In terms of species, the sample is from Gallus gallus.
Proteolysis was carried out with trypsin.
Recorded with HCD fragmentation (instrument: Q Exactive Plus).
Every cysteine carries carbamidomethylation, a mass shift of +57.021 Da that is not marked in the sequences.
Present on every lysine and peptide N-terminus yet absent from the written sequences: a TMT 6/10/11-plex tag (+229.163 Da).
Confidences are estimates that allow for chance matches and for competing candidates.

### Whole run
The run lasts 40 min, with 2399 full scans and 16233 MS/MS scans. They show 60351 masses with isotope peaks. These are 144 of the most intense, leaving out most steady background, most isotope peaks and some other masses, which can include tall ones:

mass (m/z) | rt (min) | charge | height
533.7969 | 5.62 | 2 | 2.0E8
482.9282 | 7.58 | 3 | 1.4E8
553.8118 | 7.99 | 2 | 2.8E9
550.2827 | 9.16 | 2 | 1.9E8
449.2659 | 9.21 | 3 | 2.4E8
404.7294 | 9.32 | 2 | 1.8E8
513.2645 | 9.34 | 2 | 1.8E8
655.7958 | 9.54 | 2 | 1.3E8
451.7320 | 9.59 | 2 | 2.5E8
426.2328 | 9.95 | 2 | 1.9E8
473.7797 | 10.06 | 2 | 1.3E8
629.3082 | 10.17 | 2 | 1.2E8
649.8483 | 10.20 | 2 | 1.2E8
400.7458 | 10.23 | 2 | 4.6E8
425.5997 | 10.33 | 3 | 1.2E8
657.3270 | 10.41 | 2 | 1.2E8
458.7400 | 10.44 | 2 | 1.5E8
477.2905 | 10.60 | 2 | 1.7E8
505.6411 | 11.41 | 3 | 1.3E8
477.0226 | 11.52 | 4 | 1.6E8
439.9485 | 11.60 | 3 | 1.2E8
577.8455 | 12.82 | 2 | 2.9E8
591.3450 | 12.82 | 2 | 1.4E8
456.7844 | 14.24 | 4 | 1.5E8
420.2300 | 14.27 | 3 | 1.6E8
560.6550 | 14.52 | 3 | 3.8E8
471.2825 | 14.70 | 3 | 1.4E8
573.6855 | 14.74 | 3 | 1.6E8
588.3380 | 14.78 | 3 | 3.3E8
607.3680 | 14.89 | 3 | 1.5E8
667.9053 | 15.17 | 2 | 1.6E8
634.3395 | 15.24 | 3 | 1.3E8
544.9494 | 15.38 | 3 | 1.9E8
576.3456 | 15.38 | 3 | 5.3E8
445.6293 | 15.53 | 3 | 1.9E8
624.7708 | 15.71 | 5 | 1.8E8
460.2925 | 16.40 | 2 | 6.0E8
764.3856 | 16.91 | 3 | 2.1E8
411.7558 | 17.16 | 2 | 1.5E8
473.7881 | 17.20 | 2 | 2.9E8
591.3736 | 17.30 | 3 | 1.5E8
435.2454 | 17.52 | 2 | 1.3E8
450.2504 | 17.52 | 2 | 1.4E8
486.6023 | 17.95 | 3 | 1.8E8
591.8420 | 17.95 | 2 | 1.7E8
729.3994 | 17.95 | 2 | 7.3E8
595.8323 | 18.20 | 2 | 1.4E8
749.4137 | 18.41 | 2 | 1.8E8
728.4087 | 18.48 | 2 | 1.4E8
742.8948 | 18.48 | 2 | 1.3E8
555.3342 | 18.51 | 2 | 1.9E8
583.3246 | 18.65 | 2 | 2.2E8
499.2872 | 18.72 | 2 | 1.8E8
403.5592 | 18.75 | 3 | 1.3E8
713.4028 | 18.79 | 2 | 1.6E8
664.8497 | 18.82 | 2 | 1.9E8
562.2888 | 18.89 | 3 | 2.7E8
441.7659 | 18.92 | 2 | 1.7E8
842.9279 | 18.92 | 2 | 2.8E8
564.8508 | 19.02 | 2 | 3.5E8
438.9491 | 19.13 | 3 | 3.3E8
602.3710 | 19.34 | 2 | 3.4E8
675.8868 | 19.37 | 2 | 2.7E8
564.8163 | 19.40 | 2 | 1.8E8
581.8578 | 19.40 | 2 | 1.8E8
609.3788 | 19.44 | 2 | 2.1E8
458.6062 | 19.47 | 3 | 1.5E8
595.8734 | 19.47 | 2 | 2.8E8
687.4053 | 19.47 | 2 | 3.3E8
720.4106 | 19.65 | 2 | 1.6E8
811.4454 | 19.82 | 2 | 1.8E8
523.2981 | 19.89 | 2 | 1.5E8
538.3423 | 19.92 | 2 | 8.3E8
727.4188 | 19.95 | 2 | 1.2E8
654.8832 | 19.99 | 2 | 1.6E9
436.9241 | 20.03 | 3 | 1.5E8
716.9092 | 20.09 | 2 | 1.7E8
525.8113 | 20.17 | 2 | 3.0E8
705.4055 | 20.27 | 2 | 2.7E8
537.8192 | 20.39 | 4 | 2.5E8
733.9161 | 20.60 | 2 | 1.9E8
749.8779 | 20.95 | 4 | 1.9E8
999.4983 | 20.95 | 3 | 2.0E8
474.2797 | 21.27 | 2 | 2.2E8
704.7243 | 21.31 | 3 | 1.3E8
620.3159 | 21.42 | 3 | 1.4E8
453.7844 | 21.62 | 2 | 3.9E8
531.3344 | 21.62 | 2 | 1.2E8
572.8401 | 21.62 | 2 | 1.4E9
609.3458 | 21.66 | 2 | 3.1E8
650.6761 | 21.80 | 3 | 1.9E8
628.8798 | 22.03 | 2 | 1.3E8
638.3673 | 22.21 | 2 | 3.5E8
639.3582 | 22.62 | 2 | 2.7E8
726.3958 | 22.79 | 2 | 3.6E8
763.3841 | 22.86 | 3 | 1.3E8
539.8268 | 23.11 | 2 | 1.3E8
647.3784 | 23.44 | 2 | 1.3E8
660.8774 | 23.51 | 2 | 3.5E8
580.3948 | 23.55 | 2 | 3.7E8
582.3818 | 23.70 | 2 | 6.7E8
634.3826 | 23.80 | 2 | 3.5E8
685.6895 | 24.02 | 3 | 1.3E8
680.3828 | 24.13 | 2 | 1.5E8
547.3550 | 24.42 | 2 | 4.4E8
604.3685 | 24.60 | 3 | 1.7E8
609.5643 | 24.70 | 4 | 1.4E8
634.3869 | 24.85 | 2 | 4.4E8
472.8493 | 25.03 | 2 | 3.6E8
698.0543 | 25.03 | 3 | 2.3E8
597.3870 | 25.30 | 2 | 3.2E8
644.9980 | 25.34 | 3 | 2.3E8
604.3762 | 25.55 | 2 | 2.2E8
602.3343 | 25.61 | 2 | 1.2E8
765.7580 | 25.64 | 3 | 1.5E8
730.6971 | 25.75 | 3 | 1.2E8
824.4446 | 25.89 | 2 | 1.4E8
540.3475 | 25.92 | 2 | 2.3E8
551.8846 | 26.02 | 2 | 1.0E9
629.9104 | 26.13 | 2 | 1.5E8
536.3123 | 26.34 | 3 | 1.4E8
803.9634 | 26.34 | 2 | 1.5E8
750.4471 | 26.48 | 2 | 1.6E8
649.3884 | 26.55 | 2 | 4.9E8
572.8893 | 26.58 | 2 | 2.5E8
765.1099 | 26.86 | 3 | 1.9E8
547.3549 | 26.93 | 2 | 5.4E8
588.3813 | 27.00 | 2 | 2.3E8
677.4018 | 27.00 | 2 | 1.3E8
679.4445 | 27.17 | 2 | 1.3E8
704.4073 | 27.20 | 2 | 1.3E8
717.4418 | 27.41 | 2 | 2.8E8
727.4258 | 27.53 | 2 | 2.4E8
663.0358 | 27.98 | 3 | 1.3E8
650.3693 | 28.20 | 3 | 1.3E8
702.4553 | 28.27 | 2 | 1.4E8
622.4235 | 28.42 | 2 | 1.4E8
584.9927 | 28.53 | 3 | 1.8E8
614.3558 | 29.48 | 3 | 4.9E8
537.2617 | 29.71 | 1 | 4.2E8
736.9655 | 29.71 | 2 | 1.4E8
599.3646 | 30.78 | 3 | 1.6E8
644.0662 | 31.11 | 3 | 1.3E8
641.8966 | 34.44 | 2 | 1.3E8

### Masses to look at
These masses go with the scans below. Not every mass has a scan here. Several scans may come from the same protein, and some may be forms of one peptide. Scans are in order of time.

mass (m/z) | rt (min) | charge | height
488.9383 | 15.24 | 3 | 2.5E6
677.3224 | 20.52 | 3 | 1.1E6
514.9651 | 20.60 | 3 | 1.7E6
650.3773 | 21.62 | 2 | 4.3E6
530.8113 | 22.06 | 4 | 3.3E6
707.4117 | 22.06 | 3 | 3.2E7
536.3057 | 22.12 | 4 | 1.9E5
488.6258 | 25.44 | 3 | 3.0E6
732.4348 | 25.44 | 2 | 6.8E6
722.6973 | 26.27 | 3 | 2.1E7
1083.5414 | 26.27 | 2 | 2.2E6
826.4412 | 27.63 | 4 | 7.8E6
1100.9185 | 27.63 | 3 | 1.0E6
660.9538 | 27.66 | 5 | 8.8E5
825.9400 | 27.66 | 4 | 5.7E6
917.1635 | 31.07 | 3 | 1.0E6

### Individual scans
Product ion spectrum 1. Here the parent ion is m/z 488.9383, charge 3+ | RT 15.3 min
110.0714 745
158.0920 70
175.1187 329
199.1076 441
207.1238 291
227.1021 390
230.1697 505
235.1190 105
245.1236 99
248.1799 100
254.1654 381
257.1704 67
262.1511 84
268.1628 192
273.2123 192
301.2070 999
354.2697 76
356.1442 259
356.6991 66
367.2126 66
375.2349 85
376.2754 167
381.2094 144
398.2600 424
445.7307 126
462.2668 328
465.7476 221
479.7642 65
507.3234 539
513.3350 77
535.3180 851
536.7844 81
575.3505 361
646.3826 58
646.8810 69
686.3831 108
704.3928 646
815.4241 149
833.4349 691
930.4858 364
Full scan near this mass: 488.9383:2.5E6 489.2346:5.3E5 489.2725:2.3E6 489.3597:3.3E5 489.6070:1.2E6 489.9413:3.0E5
Peak labels:
mz,ion
175.1187,y1 +R
262.1511,y2 +S
375.2349,y3 +L
462.2668,y4 +S
575.3505,y5 +L
704.3928,y6 +E
833.4349,y7 +E
930.4858,y8 +P
465.7476,y8^2
301.2070,b1 +A
398.2600,b2 +P
535.3180,b3 +H
268.1628,b3^2
381.2094,b5^2 +PE
445.7307,b6^2 +E
158.0920,y1-NH3
245.1236,y2-NH3
686.3831,y6-H2O
815.4241,y7-H2O
536.7844,b8-H2O^2
273.2123,a1
507.3234,a3
199.1076,int PE-CO
207.1238,int PH-CO
227.1021,int PE
235.1190,int PH
356.1442,int PEE
110.0714,immonium H
230.1697,intact tag
Best candidate: APHPEELSLSR
Confidence: secure
Could also be: none close
Protein: Ig-like domain-containing protein (A0A8V0XLK0)

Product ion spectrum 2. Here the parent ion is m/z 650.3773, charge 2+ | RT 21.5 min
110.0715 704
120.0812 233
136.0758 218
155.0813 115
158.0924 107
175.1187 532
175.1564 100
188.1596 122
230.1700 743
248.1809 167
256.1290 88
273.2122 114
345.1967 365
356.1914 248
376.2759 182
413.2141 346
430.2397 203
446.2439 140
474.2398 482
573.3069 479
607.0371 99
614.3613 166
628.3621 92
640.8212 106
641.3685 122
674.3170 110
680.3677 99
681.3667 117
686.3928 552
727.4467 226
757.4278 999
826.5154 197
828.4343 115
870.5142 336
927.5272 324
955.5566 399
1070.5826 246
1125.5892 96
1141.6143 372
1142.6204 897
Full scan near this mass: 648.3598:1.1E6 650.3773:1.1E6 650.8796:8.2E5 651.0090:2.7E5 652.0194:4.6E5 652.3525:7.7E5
Peak labels:
mz,ion
175.1187,y1 +R
430.2397,y4 +GPT
614.3613,y6 +AI
727.4467,y7 +L
826.5154,y8 +V
955.5566,y9 +E
345.1967,b1 +D
474.2398,b2 +E
573.3069,b3 +V
686.3928,b4 +L
757.4278,b5 +A
870.5142,b6 +I
927.5272,b7 +G
158.0924,y1-NH3
356.1914,y3-NH3
413.2141,y4-NH3
446.2439,a2
641.3685,parent-H2O^2
155.0813,int GP
256.1290,int GPT
230.1700,intact tag
Best candidate: DEVLAIGPTR
Confidence: secure
Could also be: none close
Protein: FERM domain containing kindlin 3 (FERMT3, A0A8V0X5F9)

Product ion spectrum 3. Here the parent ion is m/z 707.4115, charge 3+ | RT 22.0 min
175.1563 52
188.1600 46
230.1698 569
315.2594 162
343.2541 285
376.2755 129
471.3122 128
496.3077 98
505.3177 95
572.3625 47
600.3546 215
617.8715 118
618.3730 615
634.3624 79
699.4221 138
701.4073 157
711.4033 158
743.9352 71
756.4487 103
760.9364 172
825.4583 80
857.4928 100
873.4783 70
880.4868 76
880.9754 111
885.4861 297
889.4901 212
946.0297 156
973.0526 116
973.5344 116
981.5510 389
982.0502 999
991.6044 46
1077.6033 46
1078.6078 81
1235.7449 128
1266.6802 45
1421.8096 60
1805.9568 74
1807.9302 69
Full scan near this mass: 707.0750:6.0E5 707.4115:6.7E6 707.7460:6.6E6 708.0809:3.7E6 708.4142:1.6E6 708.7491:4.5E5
Peak labels:
mz,ion
376.2755,y1 +K
505.3177,y2 +E
634.3624,y3 +E
496.3077,y4^2 +K
1235.7449,y6 +PF
618.3730,y6^2
1421.8096,y8 +GE
711.4033,y8^2
760.9364,y9^2 +V
825.4583,y10^2 +E
889.4901,y11^2 +Q
343.2541,b1 +I
471.3122,b2 +Q
600.3546,b3 +E
699.4221,b4 +V
756.4487,b5 +G
885.4861,b6 +E
743.9352,b9^2 +PFK
880.4868,y11-H2O^2
880.9754,y11-NH3^2
315.2594,a1
572.3625,a3
857.4928,a6
701.4073,parent-H2O^3
230.1698,intact tag
Best candidate: IQEVGEPFKEEK
Confidence: secure
Could also be: none close
Protein: Translocation protein SEC62 (SEC62, Q5F3A1)

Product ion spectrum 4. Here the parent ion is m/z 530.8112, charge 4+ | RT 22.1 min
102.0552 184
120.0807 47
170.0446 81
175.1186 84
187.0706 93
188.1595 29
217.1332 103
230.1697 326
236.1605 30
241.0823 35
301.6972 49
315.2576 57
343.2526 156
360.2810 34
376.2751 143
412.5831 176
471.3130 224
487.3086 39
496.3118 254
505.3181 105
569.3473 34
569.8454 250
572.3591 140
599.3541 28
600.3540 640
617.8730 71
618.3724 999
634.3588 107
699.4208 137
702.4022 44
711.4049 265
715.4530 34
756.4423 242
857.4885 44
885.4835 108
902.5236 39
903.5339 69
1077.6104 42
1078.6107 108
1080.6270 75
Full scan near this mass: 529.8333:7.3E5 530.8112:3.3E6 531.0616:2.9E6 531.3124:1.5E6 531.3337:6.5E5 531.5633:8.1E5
Same neutral mass as scan 3, at another charge and at about the same time. The peaks in common include scan 3's b5, b6, y1, y2, y3, y4^2, y6^2 and y8^2.
Peak labels:
mz,ion
376.2751,y1 +K
505.3181,y2 +E
634.3588,y3 +E
496.3118,y4^2 +K
569.8454,y5^2 +F
618.3724,y6^2 +P
412.5831,y6^3
711.4049,y8^2 +GE
343.2526,b1 +I
471.3130,b2 +Q
600.3540,b3 +E
699.4208,b4 +V
756.4423,b5 +G
885.4835,b6 +E
487.3086,y2-H2O
702.4022,y8-H2O^2
315.2576,a1
572.3591,a3
857.4885,a6
187.0706,int GE
102.0552,immonium E
120.0807,immonium F
230.1697,intact tag
Best candidate: IQEVGEPFKEEK
Confidence: secure
Could also be: none close
Protein: Translocation protein SEC62 (SEC62, Q5F3A1)

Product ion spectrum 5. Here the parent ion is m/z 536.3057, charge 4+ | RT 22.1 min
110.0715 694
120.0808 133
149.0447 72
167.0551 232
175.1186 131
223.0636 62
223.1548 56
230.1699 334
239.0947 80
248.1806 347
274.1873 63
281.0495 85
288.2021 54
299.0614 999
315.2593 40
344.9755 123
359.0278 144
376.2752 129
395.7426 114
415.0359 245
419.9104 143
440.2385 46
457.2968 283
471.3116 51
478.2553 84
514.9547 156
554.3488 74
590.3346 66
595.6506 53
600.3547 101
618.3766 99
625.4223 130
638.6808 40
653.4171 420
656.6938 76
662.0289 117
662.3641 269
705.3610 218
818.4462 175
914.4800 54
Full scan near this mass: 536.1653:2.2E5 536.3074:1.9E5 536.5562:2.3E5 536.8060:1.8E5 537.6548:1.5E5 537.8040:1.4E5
Peak labels:
mz,ion
376.2752,y1 +K
618.3766,y6^2
514.9547,y9^3 +VGE[Cation:Na]
471.3116,b2 +IQ
600.3547,b3 +E
315.2593,a1
120.0808,immonium F
230.1699,intact tag
Best candidate: IQEVGEPFKEEK, carrying a sodium ion in place of a proton (+21.982 Da) at an undetermined site
Confidence: outside chance
Could also be: none close
Protein: Translocation protein SEC62 (SEC62, Q5F3A1), if the peptide is right

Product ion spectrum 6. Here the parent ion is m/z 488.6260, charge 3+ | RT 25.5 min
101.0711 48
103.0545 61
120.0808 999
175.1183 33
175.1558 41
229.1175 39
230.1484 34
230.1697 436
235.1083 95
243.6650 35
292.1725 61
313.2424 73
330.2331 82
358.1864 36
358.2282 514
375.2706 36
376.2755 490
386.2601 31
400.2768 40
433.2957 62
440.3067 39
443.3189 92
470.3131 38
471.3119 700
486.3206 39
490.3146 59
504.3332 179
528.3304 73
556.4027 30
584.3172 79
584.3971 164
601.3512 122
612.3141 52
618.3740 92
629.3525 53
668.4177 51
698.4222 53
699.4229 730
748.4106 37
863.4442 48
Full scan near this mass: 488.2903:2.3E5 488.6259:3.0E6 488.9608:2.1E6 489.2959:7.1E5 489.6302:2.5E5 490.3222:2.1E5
Peak labels:
mz,ion
376.2755,y1 +K
504.3332,y2 +Q
618.3740,y3 +N
358.2282,b1 +Q
471.3119,b2 +L
584.3971,b3 +L
699.4229,b4 +D
486.3206,y2-H2O
601.3512,y3-NH3
748.4106,y4-NH3
863.4442,y5-NH3
330.2331,a1
443.3189,a2
556.4027,a3
229.1175,int LD
101.0711,immonium Q
120.0808,immonium F
230.1697,intact tag
Best candidate: QLLDFNQK
Confidence: secure
Could also be: none close
Protein: Exportin-1 (XPO1, A0A1D5P8H7)

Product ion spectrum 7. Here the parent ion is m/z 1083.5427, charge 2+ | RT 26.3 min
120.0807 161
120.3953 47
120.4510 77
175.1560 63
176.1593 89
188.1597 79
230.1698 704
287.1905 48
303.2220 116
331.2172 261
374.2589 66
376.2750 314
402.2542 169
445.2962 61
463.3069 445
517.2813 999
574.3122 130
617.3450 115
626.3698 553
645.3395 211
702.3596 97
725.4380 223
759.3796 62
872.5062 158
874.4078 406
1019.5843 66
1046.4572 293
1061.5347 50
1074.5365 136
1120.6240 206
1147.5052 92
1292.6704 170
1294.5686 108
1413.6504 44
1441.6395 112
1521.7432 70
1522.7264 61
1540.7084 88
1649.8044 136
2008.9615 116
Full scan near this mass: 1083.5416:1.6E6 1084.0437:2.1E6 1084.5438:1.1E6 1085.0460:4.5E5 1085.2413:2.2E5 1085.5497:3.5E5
Peak labels:
mz,ion
376.2750,y1 +K
463.3069,y2 +S
626.3698,y3 +Y
725.4380,y4 +V
872.5062,y5 +F
1120.6240,y7 +TF
1292.6704,y9 +GD
1521.7432,y12 +GGD
1649.8044,y14 +GA
331.2172,b1 +T
402.2542,b2 +A
517.2813,b3 +N[Deamidated]
645.3395,b5 +GA
702.3596,b6 +G
759.3796,b7 +G
874.4078,b8 +D
1046.4572,b10 +GD
1147.5052,b11 +T
1294.5686,b12 +F
1441.6395,b13 +F
1540.7084,b14 +V
445.2962,y2-H2O
303.2220,a1
374.2589,a2
617.3450,a5
1413.6504,a13
1074.5365,parent-H2O^2
120.0807,immonium F
230.1698,intact tag
Best candidate: TAN[Deamidated]GAGGDGDTFFVYSK
Confidence: secure
Could also be: none close
Protein: Ig-like domain-containing protein (A0A8V0XLK0)

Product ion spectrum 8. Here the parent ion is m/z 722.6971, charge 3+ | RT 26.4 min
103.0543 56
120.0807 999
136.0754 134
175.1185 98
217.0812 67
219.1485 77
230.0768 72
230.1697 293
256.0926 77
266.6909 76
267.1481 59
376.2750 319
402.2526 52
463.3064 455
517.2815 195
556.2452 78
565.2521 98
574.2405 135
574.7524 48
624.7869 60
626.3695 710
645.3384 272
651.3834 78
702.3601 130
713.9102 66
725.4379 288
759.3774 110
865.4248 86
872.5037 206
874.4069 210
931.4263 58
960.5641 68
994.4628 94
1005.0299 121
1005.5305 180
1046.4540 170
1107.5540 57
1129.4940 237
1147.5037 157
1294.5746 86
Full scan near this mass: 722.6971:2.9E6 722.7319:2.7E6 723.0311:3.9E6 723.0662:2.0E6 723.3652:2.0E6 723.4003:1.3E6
Same neutral mass as scan 7, in a different charge state and at about the same time. The peaks in common include scan 7's b10, b11, b12, y1, y2, y3, y4 and y5.
Peak labels:
mz,ion
376.2750,y1 +K
463.3064,y2 +S
626.3695,y3 +Y
725.4379,y4 +V
872.5037,y5 +F
402.2526,b2 +TA
517.2815,b3 +N[Deamidated]
645.3384,b5 +GA
702.3601,b6 +G
759.3774,b7 +G
874.4069,b8 +D
931.4263,b9 +G
1046.4540,b10 +D
1147.5037,b11 +T
1294.5746,b12 +F
1129.4940,b11-H2O
217.0812,int DT
230.0768,int GGD
120.0807,immonium F
136.0754,immonium Y
230.1697,intact tag
Best candidate: TAN[Deamidated]GAGGDGDTFFVYSK
Confidence: secure
Could also be: none close
Protein: Ig-like domain-containing protein (A0A8V0XLK0)

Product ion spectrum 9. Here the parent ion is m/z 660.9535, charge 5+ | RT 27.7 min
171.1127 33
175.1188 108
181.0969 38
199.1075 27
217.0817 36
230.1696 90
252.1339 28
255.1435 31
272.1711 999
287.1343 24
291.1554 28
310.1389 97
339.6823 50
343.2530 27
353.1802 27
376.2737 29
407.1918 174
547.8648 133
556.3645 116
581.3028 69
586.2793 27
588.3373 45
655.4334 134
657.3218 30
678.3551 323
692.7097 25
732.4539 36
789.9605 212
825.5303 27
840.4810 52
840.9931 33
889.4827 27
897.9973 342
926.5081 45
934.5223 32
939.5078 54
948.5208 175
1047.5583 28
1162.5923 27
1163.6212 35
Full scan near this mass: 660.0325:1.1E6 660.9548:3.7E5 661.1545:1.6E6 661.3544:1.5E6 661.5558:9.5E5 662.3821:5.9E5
Peak labels:
mz,ion
175.1188,y1 +R
272.1711,y2 +P
581.3028,y5 +PPD
291.1554,y5^2
678.3551,y6 +P
339.6823,y6^2
556.3645,b4
655.4334,b5 +V
825.5303,b7 +LG
547.8648,b9^2 +LR
732.4539,b14^2
789.9605,b15^2 +D
840.4810,b16^2 +T
897.9973,b17^2 +D
948.5208,b18^2 +T
255.1435,y2-NH3
889.4827,b17-NH3^2
939.5078,b18-H2O^2
171.1127,int LG
181.0969,int TP-H2O
199.1075,int TP
217.0817,int TD
287.1343,int TNA
310.1389,int PPD
407.1918,int PPPD
586.2793,int PTATTN
230.1696,intact tag
Best candidate: GVLGVLGLRPGGGTDTDTPTATTNAAPPPDPR
Confidence: probable
Could also be: none close
Protein: FERM domain containing kindlin 3 (FERMT3, A0A8V0X5F9)

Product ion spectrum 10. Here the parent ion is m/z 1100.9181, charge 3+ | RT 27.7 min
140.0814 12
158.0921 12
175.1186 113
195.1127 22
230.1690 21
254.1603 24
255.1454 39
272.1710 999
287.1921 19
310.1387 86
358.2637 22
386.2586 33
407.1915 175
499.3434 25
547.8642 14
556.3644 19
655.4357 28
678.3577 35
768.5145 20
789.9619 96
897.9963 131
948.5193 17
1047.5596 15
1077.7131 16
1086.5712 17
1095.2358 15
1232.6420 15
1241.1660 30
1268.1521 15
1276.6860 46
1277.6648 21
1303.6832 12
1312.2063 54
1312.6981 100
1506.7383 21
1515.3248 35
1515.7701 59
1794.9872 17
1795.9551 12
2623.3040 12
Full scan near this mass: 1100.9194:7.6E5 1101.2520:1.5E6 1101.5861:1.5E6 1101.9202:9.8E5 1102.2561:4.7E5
Same neutral mass as scan 9, in a different charge state and at about the same time. Recurring here: scan 9's b5, b9^2, b15^2, b17^2, b18^2, y1, y2 and y6.
Peak labels:
mz,ion
175.1186,y1 +R
272.1710,y2 +P
678.3577,y6
1506.7383,y15
287.1921,b1 +G
386.2586,b2 +V
499.3434,b3 +L
556.3644,b4 +G
655.4357,b5 +V
768.5145,b6 +L
547.8642,b9^2 +GLR
789.9619,b15^2
1794.9872,b17 +TD
897.9963,b17^2
948.5193,b18^2 +T
1047.5596,b20^2 +PT
1241.1660,b24^2
1276.6860,b25^2 +A
1312.2063,b26^2 +A
158.0921,y1-NH3
254.1603,y2-H2O
255.1454,y2-NH3
1232.6420,b24-NH3^2
1268.1521,b25-NH3^2
1303.6832,b26-NH3^2
358.2637,a2
1095.2358,parent-NH3^3
195.1127,int PP
310.1387,int PPD
407.1915,int PPPD
230.1690,intact tag
1312.6981,b26^2 isotope
Best candidate: GVLGVLGLRPGGGTDTDTPTATTNAAPPPDPR
Confidence: secure
Could also be: none close
Protein: FERM domain containing kindlin 3 (FERMT3, A0A8V0X5F9)

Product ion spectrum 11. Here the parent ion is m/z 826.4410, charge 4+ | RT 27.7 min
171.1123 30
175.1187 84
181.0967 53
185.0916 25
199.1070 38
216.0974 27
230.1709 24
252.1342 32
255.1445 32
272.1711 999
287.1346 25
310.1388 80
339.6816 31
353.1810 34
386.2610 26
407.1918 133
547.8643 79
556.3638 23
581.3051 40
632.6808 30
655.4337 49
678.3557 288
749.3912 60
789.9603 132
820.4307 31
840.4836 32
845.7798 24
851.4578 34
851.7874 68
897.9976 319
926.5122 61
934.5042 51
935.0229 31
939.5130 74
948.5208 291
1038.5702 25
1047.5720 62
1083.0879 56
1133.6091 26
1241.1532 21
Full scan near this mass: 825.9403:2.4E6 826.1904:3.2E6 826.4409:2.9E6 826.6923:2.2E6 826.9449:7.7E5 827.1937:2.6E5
Peak labels:
mz,ion
175.1187,y1 +R
272.1711,y2 +P
581.3051,y5 +PPD
678.3557,y6 +P
339.6816,y6^2
749.3912,y7 +A
820.4307,y8 +A
386.2610,b2 +GV
556.3638,b4 +LG
655.4337,b5 +V
547.8643,b9^2
789.9603,b15^2
840.4836,b16^2 +T
897.9976,b17^2 +D
948.5208,b18^2 +T
1047.5720,b20^2 +PT
1083.0879,b21^2 +A
1133.6091,b22^2 +T
1241.1532,b24^2 +TN
255.1445,y2-NH3
939.5130,b18-H2O^2
1038.5702,b20-H2O^2
171.1123,int LG
181.0967,int TP-H2O
199.1070,int TP
216.0974,int TN
287.1346,int TNA
310.1388,int PPD
407.1918,int PPPD
230.1709,intact tag
Best candidate: GVLGVLGLRPGGGTDTDTPTATTNAAPPPDPR isolated at M+2
Confidence: secure
Could also be: none close
Protein: FERM domain containing kindlin 3 (FERMT3, A0A8V0X5F9)

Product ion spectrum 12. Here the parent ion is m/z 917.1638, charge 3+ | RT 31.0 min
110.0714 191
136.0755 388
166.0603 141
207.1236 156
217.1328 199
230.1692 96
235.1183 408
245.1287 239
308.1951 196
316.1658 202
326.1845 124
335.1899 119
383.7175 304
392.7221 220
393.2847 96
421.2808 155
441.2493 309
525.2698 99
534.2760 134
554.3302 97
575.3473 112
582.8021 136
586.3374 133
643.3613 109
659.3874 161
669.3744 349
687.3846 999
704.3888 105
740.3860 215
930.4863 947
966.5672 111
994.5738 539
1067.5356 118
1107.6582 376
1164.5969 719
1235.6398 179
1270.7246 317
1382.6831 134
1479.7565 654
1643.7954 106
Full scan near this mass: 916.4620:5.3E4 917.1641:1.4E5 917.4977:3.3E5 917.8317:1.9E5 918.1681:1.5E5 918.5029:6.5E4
Relative to scan 1, the neutral mass is about 1284.68 Da heavier. The peaks in common include scan 1's y5, y6 and y8.
Peak labels:
mz,ion
575.3473,y5
704.3888,y6 +E
930.4863,y8 +PE
1067.5356,y9 +H
534.2760,y9^2
1164.5969,y10 +P
582.8021,y10^2
1235.6398,y11 +A
1479.7565,y13 +PF
740.3860,y13^2
586.3374,b4
687.3846,b5 +T
994.5738,b8 +PPL
1107.6582,b9 +I
1270.7246,b10 +Y
525.2698,y9-H2O^2
669.3744,b5-H2O
659.3874,a5
207.1236,int PH-CO
217.1328,int PF-CO
235.1183,int PH
245.1287,int PF
308.1951,int PPL
316.1658,int PFA
421.2808,int PPLI
110.0714,immonium H
136.0755,immonium Y
230.1692,intact tag
Best candidate: TGPTTPPLIYPFAPHPEELSLSR
Confidence: secure
Could also be: none close
Protein: Ig-like domain-containing protein (A0A8V0XLK0)

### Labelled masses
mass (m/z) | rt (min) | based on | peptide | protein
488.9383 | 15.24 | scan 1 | APHPEELSLSR | Ig-like domain-containing protein (A0A8V0XLK0)
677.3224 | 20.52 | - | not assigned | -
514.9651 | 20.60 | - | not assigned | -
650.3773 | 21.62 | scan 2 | DEVLAIGPTR | FERMT3
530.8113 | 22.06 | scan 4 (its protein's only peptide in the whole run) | IQEVGEPFKEEK | SEC62 (rests on one peptide)
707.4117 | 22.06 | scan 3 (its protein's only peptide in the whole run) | IQEVGEPFKEEK | SEC62 (rests on one peptide)
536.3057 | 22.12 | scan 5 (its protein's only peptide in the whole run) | IQEVGEPFKEEK plus a sodium ion in place of a proton (+21.982 Da), site not determined (only a guess) | SEC62, if the peptide is right (rests on one peptide)
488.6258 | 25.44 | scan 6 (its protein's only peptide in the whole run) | QLLDFNQK | XPO1 (rests on one peptide)
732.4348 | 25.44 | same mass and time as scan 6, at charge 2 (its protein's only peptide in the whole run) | QLLDFNQK | XPO1 (rests on one peptide)
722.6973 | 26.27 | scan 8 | TAN[Deamidated]GAGGDGDTFFVYSK | Ig-like domain-containing protein (A0A8V0XLK0)
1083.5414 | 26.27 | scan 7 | TAN[Deamidated]GAGGDGDTFFVYSK | Ig-like domain-containing protein (A0A8V0XLK0)
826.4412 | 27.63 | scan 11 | GVLGVLGLRPGGGTDTDTPTATTNAAPPPDPR isolated at M+2 | FERMT3
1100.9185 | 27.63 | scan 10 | GVLGVLGLRPGGGTDTDTPTATTNAAPPPDPR | FERMT3
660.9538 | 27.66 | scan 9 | GVLGVLGLRPGGGTDTDTPTATTNAAPPPDPR | FERMT3
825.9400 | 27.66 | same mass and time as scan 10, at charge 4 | GVLGVLGLRPGGGTDTDTPTATTNAAPPPDPR | FERMT3
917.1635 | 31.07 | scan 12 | TGPTTPPLIYPFAPHPEELSLSR | Ig-like domain-containing protein (A0A8V0XLK0)

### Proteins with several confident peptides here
- Scans 1, 7, 8 and 12: 3 peptides of Ig-like domain-containing protein (A0A8V0XLK0). These scans cover residues 450-472 and 514-530 of its 568 residues.
- Scans 2, 9, 10 and 11: 2 peptides of FERM domain containing kindlin 3 (FERMT3, A0A8V0X5F9). These scans cover residues 530-561 and 625-634 of its 857 residues.